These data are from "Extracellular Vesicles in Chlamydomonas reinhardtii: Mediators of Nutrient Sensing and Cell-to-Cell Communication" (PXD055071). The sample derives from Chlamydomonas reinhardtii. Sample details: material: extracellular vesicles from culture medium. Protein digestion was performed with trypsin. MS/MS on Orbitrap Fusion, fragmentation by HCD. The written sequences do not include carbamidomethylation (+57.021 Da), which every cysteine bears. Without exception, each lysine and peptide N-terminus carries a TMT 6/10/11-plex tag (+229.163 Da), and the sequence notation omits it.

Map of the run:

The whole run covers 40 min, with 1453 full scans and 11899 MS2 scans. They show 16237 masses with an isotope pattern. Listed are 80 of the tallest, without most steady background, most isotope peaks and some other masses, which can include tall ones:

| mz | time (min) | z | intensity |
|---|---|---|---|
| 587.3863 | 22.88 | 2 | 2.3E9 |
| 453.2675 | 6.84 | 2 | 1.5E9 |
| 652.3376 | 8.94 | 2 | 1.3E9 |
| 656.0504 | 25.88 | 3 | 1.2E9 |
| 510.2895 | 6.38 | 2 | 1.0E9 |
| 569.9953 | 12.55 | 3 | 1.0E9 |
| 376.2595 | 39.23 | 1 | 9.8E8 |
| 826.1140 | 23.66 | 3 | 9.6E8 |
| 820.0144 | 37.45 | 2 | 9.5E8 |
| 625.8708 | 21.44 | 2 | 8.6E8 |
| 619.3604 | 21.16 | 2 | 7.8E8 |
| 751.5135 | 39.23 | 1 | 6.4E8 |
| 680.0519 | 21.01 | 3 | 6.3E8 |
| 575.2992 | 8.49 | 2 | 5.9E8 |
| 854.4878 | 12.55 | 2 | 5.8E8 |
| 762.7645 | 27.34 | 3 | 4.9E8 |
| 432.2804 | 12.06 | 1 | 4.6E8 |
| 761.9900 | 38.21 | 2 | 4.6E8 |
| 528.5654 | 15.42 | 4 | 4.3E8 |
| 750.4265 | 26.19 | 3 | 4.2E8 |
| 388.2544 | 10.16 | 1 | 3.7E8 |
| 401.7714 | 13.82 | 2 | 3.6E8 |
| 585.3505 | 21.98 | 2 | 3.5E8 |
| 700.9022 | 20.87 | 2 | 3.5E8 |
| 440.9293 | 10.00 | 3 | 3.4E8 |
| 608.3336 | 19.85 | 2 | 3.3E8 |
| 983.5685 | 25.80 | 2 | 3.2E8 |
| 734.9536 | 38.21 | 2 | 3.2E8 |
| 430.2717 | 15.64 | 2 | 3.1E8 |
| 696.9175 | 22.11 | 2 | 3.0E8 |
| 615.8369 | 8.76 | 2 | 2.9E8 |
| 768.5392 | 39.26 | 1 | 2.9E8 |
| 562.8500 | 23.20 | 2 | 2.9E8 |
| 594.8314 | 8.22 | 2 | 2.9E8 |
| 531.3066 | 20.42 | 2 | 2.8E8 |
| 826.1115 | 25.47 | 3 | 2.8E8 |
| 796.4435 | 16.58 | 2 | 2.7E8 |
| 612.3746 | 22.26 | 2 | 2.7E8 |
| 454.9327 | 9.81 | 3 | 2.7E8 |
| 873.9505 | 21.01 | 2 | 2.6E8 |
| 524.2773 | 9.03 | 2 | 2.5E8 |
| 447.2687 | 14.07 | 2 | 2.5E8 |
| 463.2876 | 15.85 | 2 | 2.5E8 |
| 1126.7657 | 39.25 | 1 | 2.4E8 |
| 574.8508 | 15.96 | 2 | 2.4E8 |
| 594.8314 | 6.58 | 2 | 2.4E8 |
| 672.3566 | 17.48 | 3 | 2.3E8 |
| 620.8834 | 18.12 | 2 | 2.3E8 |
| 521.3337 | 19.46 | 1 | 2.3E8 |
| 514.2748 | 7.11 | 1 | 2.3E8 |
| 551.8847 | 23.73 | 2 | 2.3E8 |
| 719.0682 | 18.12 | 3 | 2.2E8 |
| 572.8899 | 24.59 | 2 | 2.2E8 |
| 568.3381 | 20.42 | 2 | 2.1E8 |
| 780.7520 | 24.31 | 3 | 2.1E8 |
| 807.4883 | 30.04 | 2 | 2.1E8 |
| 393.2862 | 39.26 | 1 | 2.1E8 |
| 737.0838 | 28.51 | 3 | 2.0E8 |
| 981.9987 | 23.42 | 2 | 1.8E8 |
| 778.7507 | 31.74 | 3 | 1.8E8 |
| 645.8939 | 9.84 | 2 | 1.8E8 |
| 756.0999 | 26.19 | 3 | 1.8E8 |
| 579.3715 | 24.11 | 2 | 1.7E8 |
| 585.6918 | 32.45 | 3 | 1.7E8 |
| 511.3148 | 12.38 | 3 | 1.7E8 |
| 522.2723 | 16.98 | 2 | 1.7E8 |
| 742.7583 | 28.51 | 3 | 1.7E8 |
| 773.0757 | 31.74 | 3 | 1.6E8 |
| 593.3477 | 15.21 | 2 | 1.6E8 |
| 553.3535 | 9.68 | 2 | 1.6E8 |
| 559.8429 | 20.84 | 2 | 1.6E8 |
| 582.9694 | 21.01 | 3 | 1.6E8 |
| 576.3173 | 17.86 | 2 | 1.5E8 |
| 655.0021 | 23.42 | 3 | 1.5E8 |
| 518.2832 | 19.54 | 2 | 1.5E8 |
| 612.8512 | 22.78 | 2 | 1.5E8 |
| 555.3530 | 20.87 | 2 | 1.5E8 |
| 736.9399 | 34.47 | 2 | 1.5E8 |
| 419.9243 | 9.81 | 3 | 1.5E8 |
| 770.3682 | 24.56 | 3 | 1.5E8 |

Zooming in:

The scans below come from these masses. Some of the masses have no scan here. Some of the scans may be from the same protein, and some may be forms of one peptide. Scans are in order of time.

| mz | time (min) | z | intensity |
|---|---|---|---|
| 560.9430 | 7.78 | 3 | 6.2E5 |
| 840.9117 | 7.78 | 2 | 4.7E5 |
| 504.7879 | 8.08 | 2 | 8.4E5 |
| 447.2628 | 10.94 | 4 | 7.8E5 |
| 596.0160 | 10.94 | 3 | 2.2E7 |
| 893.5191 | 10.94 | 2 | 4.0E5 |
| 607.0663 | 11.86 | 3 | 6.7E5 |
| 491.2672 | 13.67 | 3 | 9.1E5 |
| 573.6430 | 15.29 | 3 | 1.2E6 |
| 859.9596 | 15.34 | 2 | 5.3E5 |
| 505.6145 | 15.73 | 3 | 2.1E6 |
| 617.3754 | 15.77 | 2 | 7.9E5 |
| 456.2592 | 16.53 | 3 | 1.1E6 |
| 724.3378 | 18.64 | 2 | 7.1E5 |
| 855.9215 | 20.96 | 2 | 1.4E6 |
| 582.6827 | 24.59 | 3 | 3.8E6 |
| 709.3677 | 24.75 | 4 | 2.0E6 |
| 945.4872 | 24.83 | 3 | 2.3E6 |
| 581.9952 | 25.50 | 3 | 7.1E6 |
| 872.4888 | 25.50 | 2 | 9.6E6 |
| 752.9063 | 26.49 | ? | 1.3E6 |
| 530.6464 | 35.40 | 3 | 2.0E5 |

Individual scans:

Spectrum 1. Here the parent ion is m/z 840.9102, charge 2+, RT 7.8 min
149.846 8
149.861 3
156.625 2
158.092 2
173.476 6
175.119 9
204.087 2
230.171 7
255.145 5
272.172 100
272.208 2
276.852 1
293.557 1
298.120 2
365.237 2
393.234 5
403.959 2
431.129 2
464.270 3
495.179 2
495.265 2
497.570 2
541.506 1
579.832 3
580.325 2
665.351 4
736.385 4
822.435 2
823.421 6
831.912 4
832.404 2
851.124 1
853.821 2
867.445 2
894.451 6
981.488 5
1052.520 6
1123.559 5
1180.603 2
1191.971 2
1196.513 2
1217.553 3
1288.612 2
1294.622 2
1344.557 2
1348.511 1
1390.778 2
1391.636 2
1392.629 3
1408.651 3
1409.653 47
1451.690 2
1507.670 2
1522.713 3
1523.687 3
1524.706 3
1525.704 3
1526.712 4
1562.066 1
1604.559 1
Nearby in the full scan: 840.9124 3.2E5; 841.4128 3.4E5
Marked peaks: y1 +R (175.119), y2 +P (272.172), y14 (1217.553), b1 +Y (393.234), b2 +A (464.270), b4 +SN (665.351), b5 +A (736.385), b6 +S (823.421), b7 +A (894.451), b8 +S (981.488), b9 +A (1052.520), b10 +A (1123.559), b13 +GGG (1294.622), b14 +D (1409.653), y1-NH3 (158.092), y2-NH3 (255.145), b14-H2O (1391.636), b14-NH3 (1392.629), a1 (365.237), precursor-H2O++ (831.912), precursor-NH3++ (832.404), tag ion (230.171)
Putative peptide: YASNASASAAGGGDPR - almost certain, 99%

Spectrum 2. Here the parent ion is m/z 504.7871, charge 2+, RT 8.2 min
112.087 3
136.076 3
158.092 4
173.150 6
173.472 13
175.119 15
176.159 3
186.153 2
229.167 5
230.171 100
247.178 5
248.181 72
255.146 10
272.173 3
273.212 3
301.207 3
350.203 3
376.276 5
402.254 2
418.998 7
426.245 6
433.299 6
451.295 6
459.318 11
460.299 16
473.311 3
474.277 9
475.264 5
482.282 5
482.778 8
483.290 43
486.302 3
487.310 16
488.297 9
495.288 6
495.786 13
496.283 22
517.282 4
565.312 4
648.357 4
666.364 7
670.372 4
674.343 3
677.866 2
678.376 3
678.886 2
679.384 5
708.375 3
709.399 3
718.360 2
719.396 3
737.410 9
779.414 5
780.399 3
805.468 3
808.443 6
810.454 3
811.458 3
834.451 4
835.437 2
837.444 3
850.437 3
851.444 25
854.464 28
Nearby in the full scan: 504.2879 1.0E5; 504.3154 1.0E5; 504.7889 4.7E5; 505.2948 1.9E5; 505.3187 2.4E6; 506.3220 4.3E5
Marked peaks: y1 +R (175.119), y2 +P (272.173), y6 (708.375), b1 +A (301.207), b2 +T (402.254), b3 +Y (565.312), b4 +T (666.364), b5 +A (737.410), b6 +P (834.451), y1-NH3 (158.092), y2-NH3 (255.146), y4-H2O (426.245), b4-H2O (648.357), b5-H2O (719.396), a1 (273.212), precursor-H2O++ (495.786), precursor-NH3++ (496.283), imm. R-NH3 (112.087), imm. Y (136.076), tag ion (230.171)
Putative peptide: ATYTAPR - almost certain, 99%

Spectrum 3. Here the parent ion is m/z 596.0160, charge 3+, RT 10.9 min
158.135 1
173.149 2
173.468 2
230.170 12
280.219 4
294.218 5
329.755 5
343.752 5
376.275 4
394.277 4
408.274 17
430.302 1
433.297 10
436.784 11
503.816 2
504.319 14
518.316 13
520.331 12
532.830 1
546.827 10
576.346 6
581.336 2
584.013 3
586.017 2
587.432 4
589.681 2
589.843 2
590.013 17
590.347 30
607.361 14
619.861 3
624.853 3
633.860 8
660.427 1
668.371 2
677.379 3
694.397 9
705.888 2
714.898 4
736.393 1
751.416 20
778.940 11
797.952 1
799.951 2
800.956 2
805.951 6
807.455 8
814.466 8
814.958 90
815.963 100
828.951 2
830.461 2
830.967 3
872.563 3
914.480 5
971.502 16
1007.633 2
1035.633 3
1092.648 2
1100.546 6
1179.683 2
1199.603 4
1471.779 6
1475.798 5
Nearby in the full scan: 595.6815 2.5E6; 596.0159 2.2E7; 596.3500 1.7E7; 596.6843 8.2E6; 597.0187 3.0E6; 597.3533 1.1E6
Marked peaks: y1 +K (376.275), y2 +G (433.297), y3 +S (520.331), y4 +S (607.361), y5 +S (694.397), y6 +G (751.416), y7 +Y (914.480), y8 +G (971.502), y9 +E (1100.546), y10 +V (1199.603), b1 +K (587.432), b1++ (294.218), b2++ +V (343.752), b3++ +E (408.274), b4 +G (872.563), b4++ (436.784), b5 +Y (1035.633), b5++ (518.316), b6 +G (1092.648), b6++ (546.827), b7 +S (1179.683), b7++ (590.347), b8++ +S (633.860), b9++ +S (677.379), b10++ +G (705.888), b7-H2O++ (581.336), b8-H2O++ (624.853), b9-H2O++ (668.371), a5 (1007.633), precursor-H2O+++ (590.013), tag ion (230.170)
Putative peptide: KVEGYGSSSGK - almost certain, 99%

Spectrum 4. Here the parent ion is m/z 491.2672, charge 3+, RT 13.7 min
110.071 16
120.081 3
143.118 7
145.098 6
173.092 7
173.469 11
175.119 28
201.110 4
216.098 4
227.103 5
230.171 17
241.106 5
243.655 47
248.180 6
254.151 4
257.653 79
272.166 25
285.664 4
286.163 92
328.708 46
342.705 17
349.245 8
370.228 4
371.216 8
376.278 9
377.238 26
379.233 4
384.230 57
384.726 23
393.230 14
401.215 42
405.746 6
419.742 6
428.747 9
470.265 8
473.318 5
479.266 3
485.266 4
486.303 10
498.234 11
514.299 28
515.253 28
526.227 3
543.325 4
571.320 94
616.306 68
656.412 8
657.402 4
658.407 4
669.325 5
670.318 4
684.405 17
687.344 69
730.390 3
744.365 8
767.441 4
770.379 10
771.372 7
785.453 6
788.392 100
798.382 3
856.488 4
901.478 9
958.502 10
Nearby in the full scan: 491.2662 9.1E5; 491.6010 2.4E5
Marked peaks: y1 +R (175.119), y3 +PE (401.215), y3++ (201.110), y4 +N (515.253), y5 +T (616.306), y6 +A (687.344), y7 +T (788.392), y8 +L (901.478), y9 +G (958.502), b1 +F (377.238), b2 +H (514.299), b2++ (257.653), b3 +G (571.320), b3++ (286.163), b4 +L (684.405), b4++ (342.705), b5 +T (785.453), b5++ (393.230), b6 +A (856.488), b6++ (428.747), y4-NH3 (498.234), y6-NH3 (670.318), y7-H2O (770.379), y7-NH3 (771.372), b5-H2O (767.441), b6-H2O++ (419.742), b7-H2O++ (470.265), a1 (349.245), a2 (486.303), a3 (543.325), a4 (656.412), precursor-H2O+++ (485.266), int(TA-CO) (145.098), int(TA) (173.092), int(TN) (216.098), int(PE) (227.103), imm. H (110.071), imm. F (120.081), tag ion (230.171)
Putative peptide: FHGLTATNPER - almost certain, 99%

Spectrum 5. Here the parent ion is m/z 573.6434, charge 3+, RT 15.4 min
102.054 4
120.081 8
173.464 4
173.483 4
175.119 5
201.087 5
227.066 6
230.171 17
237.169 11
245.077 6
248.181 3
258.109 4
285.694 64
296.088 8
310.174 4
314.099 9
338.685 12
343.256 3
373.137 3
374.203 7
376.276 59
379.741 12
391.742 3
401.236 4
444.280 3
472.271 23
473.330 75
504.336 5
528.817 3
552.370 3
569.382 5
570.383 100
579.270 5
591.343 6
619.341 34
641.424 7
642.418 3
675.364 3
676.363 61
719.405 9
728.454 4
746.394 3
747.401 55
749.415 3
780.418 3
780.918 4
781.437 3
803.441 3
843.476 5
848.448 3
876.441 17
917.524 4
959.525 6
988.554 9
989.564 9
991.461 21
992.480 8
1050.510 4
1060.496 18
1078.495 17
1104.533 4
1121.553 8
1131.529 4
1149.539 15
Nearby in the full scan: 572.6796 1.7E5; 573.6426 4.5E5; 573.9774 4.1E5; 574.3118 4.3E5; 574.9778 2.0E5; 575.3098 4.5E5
Marked peaks: y1 +K (376.276), y2 +P (473.330), y2++ (237.169), y3 +P (570.383), y3++ (285.694), y4 +A (641.424), y5 +S (728.454), y6 +D (843.476), b2 +GN (401.236), b3 +A (472.271), b4 +F (619.341), b5 +G (676.363), b6 +A (747.401), b7 +E (876.441), b8 +D (991.461), b9 +S (1078.495), b10 +A (1149.539), y3-H2O (552.370), b9-H2O (1060.496), b10-H2O (1131.529), a3 (444.280), a4 (591.343), a6 (719.405), a7 (848.448), a9 (1050.510), int(AE) (201.087), int(ED-H2O) (227.066), int(ED) (245.077), int(GAE) (258.109), int(GAED) (373.137), imm. E (102.054), imm. F (120.081), tag ion (230.171)
Putative peptide: GNAFGAEDSAPPK - almost certain, 99%

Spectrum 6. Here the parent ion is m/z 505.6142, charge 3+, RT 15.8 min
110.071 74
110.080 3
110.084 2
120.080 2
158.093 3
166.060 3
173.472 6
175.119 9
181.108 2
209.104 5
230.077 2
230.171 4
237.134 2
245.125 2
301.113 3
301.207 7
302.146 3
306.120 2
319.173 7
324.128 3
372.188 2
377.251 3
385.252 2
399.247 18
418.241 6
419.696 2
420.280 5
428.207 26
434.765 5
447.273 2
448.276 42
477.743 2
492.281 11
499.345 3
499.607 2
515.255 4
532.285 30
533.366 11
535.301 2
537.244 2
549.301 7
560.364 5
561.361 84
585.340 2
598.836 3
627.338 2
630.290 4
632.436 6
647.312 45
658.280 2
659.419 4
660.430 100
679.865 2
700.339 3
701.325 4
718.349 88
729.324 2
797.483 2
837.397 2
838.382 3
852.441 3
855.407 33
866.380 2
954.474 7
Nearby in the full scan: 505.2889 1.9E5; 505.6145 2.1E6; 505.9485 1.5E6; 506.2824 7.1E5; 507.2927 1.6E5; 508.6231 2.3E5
Marked peaks: y1 +R (175.119), y3 +GS (319.173), y4 +V (418.241), y5 +N (532.285), y6 +D (647.312), y7 +A (718.349), y8 +H (855.407), y8++ (428.207), y9 +V (954.474), y9++ (477.743), b1 +A (301.207), b2 +F (448.276), b3 +I (561.361), b4 +V (660.430), b5 +H (797.483), b5++ (399.247), b6++ +A (434.765), b7++ +D (492.281), b8++ +N (549.301), b9++ +V (598.836), y1-NH3 (158.093), y2-NH3 (245.125), y3-NH3 (302.146), y5-NH3 (515.255), y6-NH3 (630.290), y7-H2O (700.339), y7-NH3 (701.325), y8-H2O (837.397), y8-NH3 (838.382), y8-NH3++ (419.696), a2 (420.280), a3 (533.366), a4 (632.436), precursor-H2O+++ (499.607), int(HA-CO) (181.108), int(HA) (209.104), int(DN) (230.077), int(VH) (237.134), int(ADN) (301.113), int(HAD) (324.128), imm. H (110.071), imm. F (120.080), tag ion (230.171)
Putative peptide: AFIVHADNVGSR - almost certain, 99%

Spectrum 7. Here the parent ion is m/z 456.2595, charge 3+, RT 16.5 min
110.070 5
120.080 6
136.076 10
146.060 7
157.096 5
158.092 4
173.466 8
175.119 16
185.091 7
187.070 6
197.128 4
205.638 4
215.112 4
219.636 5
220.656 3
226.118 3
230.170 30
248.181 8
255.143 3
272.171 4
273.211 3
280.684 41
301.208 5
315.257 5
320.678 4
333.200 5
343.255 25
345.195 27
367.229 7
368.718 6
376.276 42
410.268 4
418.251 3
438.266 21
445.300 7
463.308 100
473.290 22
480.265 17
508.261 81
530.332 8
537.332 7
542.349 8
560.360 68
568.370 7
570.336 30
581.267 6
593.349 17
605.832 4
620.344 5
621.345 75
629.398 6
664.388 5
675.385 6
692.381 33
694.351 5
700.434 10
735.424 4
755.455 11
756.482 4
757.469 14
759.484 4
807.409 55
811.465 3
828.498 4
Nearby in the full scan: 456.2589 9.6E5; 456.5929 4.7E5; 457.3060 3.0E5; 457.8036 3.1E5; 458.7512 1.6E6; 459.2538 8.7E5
Marked peaks: y1 +K (376.276), y2 +S (463.308), y3 +P (560.360), y3++ (280.684), y4 +D (675.385), b1 +D (345.195), b2 +Y (508.261), b3 +L (621.345), b4 +A (692.381), b5 +D (807.409), y2-H2O (445.300), y3-H2O (542.349), y3-NH3++ (272.171), a2 (480.265), a3 (593.349), a4 (664.388), int(PS-CO) (157.096), int(PS) (185.091), int(AD) (187.070), imm. Y (136.076), tag ion (230.170)
Putative peptide: DYLADPSK - almost certain, 99%

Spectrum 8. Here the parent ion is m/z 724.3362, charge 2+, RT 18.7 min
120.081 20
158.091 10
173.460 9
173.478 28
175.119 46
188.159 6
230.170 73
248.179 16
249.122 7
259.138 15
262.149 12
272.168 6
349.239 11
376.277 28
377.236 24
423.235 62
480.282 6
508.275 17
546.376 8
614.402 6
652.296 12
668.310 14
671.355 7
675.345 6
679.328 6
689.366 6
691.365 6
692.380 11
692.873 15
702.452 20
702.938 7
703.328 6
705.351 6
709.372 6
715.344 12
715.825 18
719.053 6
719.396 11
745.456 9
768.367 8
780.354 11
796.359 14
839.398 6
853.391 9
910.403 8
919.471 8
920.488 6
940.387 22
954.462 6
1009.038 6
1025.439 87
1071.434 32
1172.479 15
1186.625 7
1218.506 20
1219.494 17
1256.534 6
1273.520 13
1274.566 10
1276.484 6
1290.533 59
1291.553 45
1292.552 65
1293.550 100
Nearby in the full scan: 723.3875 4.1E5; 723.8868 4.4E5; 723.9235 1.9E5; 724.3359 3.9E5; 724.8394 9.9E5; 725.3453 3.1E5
Marked peaks: y1 +R (175.119), y3 +FT (423.235), y6 +GGD (652.296), y7 +Q (780.354), y8 +C (940.387), y9 +M (1071.434), b1 +F (377.236), b2 +M (508.275), b3 +C (668.310), b4 +Q (796.359), b5 +G (853.391), b6 +G (910.403), b7 +D (1025.439), b8 +F (1172.479), b9 +T (1273.520), y1-NH3 (158.091), y2-NH3 (259.138), b9-NH3 (1256.534), a1 (349.239), a2 (480.282), a4 (768.367), precursor-H2O++ (715.344), precursor-NH3++ (715.825), imm. F (120.081), tag ion (230.170)
Putative peptide: FMCQGGDFTR - almost certain, 99%

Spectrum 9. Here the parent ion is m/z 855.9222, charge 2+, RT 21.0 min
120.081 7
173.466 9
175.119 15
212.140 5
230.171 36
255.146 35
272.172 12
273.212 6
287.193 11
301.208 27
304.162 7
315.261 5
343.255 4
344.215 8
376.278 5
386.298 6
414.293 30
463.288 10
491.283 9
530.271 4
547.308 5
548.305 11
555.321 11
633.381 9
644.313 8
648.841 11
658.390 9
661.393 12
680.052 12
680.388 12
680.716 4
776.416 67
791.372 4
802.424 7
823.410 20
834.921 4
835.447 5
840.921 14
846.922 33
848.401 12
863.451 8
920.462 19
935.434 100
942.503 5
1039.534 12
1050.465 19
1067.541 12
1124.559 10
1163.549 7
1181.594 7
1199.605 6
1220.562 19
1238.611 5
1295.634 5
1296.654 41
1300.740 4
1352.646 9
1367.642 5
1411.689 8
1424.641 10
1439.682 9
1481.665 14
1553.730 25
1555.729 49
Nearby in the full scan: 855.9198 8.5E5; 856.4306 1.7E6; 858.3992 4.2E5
Marked peaks: y1 +R (175.119), y2 +P (272.172), y6 (530.271), y8 +GG (644.313), y9 +F (791.372), y10 +G (848.401), y11 +S (935.434), y12 +D (1050.465), y13 +L (1163.549), y14 +G (1220.562), y15 +F (1367.642), y16 +G (1424.641), b1 +G (287.193), b2 +G (344.215), b3 +F (491.283), b4 +G (548.305), b5 +L (661.393), b6 +D (776.416), b7 +S (863.451), b8 +G (920.462), b9 +F (1067.541), b10 +G (1124.559), b11 +G (1181.594), b12 +G (1238.611), b13 +G (1295.634), b14 +G (1352.646), b15 +S (1439.682), y2-NH3 (255.146), a3 (463.288), a15 (1411.689), precursor-H2O++ (846.922), imm. F (120.081), tag ion (230.171)
Putative peptide: GGFGLDSGFGGGGGSPR - almost certain, 99%

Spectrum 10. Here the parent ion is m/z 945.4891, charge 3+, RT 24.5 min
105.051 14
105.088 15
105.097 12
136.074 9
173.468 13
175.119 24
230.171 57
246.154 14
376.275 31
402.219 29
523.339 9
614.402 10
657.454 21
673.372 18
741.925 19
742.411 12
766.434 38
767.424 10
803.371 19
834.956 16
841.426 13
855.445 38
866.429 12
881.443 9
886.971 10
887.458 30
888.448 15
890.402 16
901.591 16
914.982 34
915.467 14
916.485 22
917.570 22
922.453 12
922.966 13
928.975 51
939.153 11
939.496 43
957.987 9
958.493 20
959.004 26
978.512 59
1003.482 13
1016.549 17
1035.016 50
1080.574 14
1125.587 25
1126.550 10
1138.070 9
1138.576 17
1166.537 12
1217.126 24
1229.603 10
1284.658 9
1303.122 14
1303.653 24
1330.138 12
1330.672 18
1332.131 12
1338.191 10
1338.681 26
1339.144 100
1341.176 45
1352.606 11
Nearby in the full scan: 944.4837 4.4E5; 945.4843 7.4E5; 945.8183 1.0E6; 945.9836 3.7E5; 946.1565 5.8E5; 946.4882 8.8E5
Marked peaks: y1 +K (376.275), y2 +F (523.339), y4 +EN (766.434), y5 +D (881.443), y6 +P (978.512), y7 +F (1125.587), y8++ +K (741.925), y10++ +GE (834.956), y11++ +Y (916.485), y13++ +SI (1016.549), y16++ +GGE (1138.070), y18++ +GT (1217.126), b2 +GN(+0.98) (402.219), b7 (803.371), b8 +S (890.402), b9 +I (1003.482), b10 +Y (1166.537), b12 +GE (1352.606), b13++ +K (855.445), b14++ +F (928.975), b16++ +PD (1035.016), precursor-H2O+++ (939.496), imm. Y (136.074), tag ion (230.171), y16++ isotope (1138.576)
Putative peptide: GN(+0.98)GTGGESIYGEKFPDENFK - almost certain, 98%

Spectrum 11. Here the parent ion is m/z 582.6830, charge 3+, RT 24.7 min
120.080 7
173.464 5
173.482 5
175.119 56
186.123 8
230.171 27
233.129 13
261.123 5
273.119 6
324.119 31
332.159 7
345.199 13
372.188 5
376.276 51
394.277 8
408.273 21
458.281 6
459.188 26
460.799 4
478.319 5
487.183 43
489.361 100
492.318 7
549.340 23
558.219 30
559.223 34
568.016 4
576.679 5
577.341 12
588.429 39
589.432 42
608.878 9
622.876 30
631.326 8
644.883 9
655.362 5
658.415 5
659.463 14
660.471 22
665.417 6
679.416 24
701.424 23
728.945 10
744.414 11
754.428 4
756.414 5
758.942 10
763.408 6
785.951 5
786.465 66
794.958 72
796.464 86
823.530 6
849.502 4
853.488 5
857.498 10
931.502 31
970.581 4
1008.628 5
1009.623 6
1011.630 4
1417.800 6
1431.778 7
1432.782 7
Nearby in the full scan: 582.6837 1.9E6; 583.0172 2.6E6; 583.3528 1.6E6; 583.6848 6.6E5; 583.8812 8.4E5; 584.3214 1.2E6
Marked peaks: y1 +R (175.119), y6 (763.408), y8 +PA (931.502), y9++ +K (644.883), y10++ +I (701.424), b1 +D (345.199), b2 +I (458.281), b3++ +K (408.273), b5++ +PA (492.318), b6++ +N (549.340), b7++ +F (622.876), b8++ +L (679.416), b9++ +V (728.945), b10++ +D (786.465), y2-NH3 (273.119), y3-NH3 (372.188), precursor-H2O+++ (576.679), imm. F (120.080), tag ion (230.171)
Putative peptide: DIKPANFLVDR - almost certain, 99%

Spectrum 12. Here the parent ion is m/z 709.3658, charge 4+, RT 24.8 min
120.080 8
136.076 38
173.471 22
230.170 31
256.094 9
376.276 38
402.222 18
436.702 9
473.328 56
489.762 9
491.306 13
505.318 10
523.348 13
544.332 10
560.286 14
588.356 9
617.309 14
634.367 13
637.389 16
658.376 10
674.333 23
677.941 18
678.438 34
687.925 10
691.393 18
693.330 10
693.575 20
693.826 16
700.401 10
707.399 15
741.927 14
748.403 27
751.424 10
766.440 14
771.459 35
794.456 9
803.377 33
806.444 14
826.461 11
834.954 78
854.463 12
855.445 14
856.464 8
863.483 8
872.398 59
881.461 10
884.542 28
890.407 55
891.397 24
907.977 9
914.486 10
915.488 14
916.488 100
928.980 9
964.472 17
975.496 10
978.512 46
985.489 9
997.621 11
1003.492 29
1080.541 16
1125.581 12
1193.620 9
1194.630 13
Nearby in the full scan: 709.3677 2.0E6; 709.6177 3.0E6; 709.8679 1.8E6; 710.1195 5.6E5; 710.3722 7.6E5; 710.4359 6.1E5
The same neutral mass as scan 10, at another charge and at about the same time. Recurring here: that scan's y2, y4, y5, y6, y7, y8++, y10++ and y11++.
Marked peaks: y1 +K (376.276), y2 +F (523.348), y3 +N (637.389), y4 +E (766.440), y5 +D (881.461), y6 +P (978.512), y6++ (489.762), y7 +F (1125.581), y8++ +K (741.927), y9++ +E (806.444), y10++ +G (834.954), y11++ +Y (916.488), b2 +GN(+0.98) (402.222), b4 +GT (560.286), b5 +G (617.309), b6 +G (674.333), b7 +E (803.377), b8 +S (890.407), b9 +I (1003.492), b13++ (855.445), b14++ +F (928.980), y11-NH3++ (907.977), b8-H2O (872.398), b9-H2O (985.489), a9 (975.496), int(GEK) (544.332), int(YGEK) (707.399), imm. F (120.080), imm. Y (136.076), tag ion (230.170)
Putative peptide: GN(+0.98)GTGGESIYGEKFPDENFK - almost certain, 98%

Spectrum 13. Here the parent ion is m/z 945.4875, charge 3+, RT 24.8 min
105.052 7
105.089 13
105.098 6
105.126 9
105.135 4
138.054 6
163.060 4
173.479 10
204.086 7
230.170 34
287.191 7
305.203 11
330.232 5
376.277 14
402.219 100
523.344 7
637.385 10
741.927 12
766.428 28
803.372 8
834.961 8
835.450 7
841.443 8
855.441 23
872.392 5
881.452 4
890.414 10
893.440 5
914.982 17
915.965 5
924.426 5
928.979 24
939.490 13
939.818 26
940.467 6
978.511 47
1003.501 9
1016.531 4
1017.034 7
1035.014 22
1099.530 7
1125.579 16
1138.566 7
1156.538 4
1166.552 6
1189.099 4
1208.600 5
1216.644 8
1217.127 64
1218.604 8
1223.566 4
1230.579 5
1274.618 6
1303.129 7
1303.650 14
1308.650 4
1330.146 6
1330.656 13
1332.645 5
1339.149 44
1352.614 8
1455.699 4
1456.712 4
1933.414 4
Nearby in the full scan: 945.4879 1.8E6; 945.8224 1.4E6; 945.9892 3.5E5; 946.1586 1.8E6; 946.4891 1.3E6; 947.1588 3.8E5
Same precursor as scan 10 and at about the same time. Shared peaks include scan 10's y4, y5, y6, y7, y8++, y10++, y13++ and y18++.
Marked peaks: y1 +K (376.277), y2 +F (523.344), y3 +N (637.385), y4 +E (766.428), y5 +D (881.452), y6 +P (978.511), y7 +F (1125.579), y8++ +K (741.927), y10++ +GE (834.961), y13++ +SIY (1016.531), y18++ (1217.127), y19++ +N(+0.98) (1274.618), b1 +G (287.191), b2 +N(+0.98) (402.219), b7 (803.372), b8 +S (890.414), b9 +I (1003.501), b10 +Y (1166.552), b11 +G (1223.566), b12 +E (1352.614), b13++ +K (855.441), b14++ +F (928.979), b16++ +PD (1035.014), b17++ +E (1099.530), b18++ +N (1156.538), y18-NH3++ (1208.600), b8-H2O (872.392), precursor-H2O+++ (939.490), precursor-NH3+++ (939.818), tag ion (230.170), y13++ isotope (1017.034)
Putative peptide: GN(+0.98)GTGGESIYGEKFPDENFK - almost certain, 98%

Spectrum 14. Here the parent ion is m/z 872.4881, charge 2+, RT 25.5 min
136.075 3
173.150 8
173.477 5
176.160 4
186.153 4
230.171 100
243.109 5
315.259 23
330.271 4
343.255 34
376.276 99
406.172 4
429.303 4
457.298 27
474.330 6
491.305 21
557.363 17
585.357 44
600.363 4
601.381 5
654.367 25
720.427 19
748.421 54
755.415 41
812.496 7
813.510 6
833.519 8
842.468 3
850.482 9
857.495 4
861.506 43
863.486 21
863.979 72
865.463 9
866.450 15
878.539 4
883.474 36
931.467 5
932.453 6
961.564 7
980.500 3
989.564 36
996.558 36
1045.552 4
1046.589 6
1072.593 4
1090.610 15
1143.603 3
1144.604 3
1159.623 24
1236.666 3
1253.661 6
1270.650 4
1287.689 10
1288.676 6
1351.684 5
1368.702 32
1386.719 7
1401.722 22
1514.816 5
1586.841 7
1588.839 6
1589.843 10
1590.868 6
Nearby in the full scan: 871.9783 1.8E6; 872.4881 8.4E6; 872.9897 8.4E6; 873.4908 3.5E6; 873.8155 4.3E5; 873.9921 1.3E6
Marked peaks: y1 +K (376.276), y2 +D (491.305), y3 +Y (654.367), y4 +T (755.415), y5 +Q (883.474), y6 +L (996.558), y7 +Y (1159.623), y8 +Q (1287.689), y9 +N (1401.722), b1 +L (343.255), b2 +N (457.298), b3 +Q (585.357), b4 +Y (748.421), b5 +L (861.506), b6 +Q (989.564), b7 +T (1090.610), b9 +YD (1368.702), y5-H2O (865.463), y5-NH3 (866.450), y8-NH3 (1270.650), b7-H2O (1072.593), b9-NH3 (1351.684), a1 (315.259), a2 (429.303), a3 (557.363), a4 (720.427), a6 (961.564), precursor-H2O++ (863.486), precursor-NH3++ (863.979), int(NQ) (243.109), int(NQY) (406.172), imm. Y (136.075), tag ion (230.171)
Putative peptide: LNQYLQTYDK - almost certain, 99%

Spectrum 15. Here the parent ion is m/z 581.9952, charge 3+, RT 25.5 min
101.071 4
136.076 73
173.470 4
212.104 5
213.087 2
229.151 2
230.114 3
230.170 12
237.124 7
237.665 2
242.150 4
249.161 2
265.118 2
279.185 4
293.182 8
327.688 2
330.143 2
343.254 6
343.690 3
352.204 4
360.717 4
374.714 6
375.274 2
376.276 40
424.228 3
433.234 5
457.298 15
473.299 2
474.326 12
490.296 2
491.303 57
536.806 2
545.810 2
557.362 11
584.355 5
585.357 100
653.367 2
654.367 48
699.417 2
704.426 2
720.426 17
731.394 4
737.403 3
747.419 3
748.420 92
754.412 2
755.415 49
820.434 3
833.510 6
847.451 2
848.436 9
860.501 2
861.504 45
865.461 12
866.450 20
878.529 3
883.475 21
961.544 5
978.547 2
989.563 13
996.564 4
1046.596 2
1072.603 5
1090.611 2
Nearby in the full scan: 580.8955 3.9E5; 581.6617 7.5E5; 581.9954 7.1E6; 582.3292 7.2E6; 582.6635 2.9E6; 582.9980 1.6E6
Same neutral mass as scan 14, at another charge and at about the same time. Recurring here: scan 14's b6, b7, y1, y2, y3, y4, y5 and y6.
Marked peaks: y1 +K (376.276), y2 +D (491.303), y3 +Y (654.367), y3++ (327.688), y4 +T (755.415), y5 +Q (883.475), y6 +L (996.564), b1 +L (343.254), b2 +N (457.298), b3 +Q (585.357), b4 +Y (748.420), b5 +L (861.504), b6 +Q (989.563), b7 +T (1090.611), y4-H2O (737.403), y5-H2O (865.461), y5-NH3 (866.450), y5-H2O++ (433.234), y6-H2O (978.547), b4-NH3 (731.394), b7-H2O (1072.603), a3 (557.362), a4 (720.426), a5 (833.510), int(QT-H2O) (212.104), int(QT) (230.114), int(TY-CO) (237.124), int(LQ) (242.150), int(TY) (265.118), imm. Q (101.071), imm. Y (136.076), tag ion (230.170)
Putative peptide: LNQYLQTYDK - almost certain, 99%

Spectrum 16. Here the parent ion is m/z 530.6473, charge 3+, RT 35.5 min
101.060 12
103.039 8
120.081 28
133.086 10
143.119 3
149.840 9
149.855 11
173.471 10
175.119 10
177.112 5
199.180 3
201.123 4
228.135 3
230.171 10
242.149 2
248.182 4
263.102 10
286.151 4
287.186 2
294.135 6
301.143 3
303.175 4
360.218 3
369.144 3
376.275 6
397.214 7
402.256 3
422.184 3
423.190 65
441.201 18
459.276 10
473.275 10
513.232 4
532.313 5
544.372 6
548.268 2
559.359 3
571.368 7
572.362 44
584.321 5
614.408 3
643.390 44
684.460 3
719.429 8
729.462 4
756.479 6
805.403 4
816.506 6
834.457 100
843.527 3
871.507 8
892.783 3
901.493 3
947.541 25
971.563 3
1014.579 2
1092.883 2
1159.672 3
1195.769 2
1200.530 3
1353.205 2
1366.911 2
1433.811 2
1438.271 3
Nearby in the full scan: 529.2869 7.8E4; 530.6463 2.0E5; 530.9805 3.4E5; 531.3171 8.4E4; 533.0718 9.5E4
Marked peaks: y1 +R (175.119), y2 +Q (303.175), y6 (643.390), y7 +I (756.479), y8 +D (871.507), b2 +AT (402.256), b3 +G (459.276), b4 +L (572.362), b5 +F (719.429), b6 +D (834.457), b7 +I (947.541), y2-NH3 (286.151), int(IGG) (228.135), int(LQ) (242.149), int(FD) (263.102), imm. F (120.081), tag ion (230.171)
Putative peptide: ATGLFDIIGGLQR - almost certain, 99%

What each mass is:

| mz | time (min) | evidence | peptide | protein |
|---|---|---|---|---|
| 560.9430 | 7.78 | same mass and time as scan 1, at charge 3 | YASNASASAAGGGDPR | Vacuolar protein sorting-associated protein 35 (A0A2K3E6N4) |
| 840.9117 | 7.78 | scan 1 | YASNASASAAGGGDPR | Vacuolar protein sorting-associated protein 35 (A0A2K3E6N4) |
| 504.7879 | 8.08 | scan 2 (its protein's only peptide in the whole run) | ATYTAPR | Uncharacterized protein (A0A2K3DZ45) (rests on one peptide) |
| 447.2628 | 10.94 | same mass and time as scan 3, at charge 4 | KVEGYGSSSGK | Peptidyl-prolyl cis-trans isomerase (A8JD64) |
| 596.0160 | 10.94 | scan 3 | KVEGYGSSSGK | Peptidyl-prolyl cis-trans isomerase (A8JD64) |
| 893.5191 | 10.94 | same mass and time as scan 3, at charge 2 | KVEGYGSSSGK | Peptidyl-prolyl cis-trans isomerase (A8JD64) |
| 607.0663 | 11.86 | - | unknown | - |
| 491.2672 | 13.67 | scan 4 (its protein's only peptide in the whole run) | FHGLTATNPER | Syntaxin 6 (Q8S4W5) (rests on one peptide) |
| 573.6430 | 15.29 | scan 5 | GNAFGAEDSAPPK | IFT43 |
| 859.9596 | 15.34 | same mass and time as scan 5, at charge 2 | GNAFGAEDSAPPK | IFT43 |
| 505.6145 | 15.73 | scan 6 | AFIVHADNVGSR | 60S acidic ribosomal protein P0 (A8J5Z0) |
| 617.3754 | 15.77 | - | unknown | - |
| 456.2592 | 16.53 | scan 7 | DYLADPSK | 60S acidic ribosomal protein P0 (A8J5Z0) |
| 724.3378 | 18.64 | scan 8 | FMCQGGDFTR | Peptidyl-prolyl cis-trans isomerase (A8JD64) |
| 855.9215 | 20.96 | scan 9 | GGFGLDSGFGGGGGSPR | IFT43 |
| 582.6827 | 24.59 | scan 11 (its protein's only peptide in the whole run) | DIKPANFLVDR | Protein kinase domain-containing protein (A0A2K3DIA9) (rests on one peptide) |
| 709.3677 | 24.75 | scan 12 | GN(+0.98)GTGGESIYGEKFPDENFK | Peptidyl-prolyl cis-trans isomerase (A8JD64) |
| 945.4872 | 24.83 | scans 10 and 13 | GN(+0.98)GTGGESIYGEKFPDENFK | Peptidyl-prolyl cis-trans isomerase (A8JD64) |
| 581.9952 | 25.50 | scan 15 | LNQYLQTYDK | 60S acidic ribosomal protein P0 (A8J5Z0) |
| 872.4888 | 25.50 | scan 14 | LNQYLQTYDK | 60S acidic ribosomal protein P0 (A8J5Z0) |
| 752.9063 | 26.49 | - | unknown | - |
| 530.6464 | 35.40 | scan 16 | ATGLFDIIGGLQR | Vacuolar protein sorting-associated protein 35 (A0A2K3E6N4) |

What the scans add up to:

- Scans 1 and 16: 2 peptides of Vacuolar protein sorting-associated protein 35 (CHLRE_01g029650v5, A0A2K3E6N4). These scans cover residues 309-324 and 736-748 of its 933 residues.
- Scans 3, 8, 10, 12 and 13: 3 peptides of Peptidyl-prolyl cis-trans isomerase (CHLRE_01g002300v5, A8JD64). These scans cover residues 67-96 and 148-158 of its 172 residues.
- Scans 5 and 9: 2 peptides of Intraflagellar transport protein 43 (IFT43, A8HYP5). These scans cover residues 36-65 of its 272 residues.
- Scans 6, 7, 14 and 15: 3 peptides of 60S acidic ribosomal protein P0 (CHLRE_12g520500v5, A8J5Z0). These scans cover residues 18-39 and 275-282 of its 320 residues.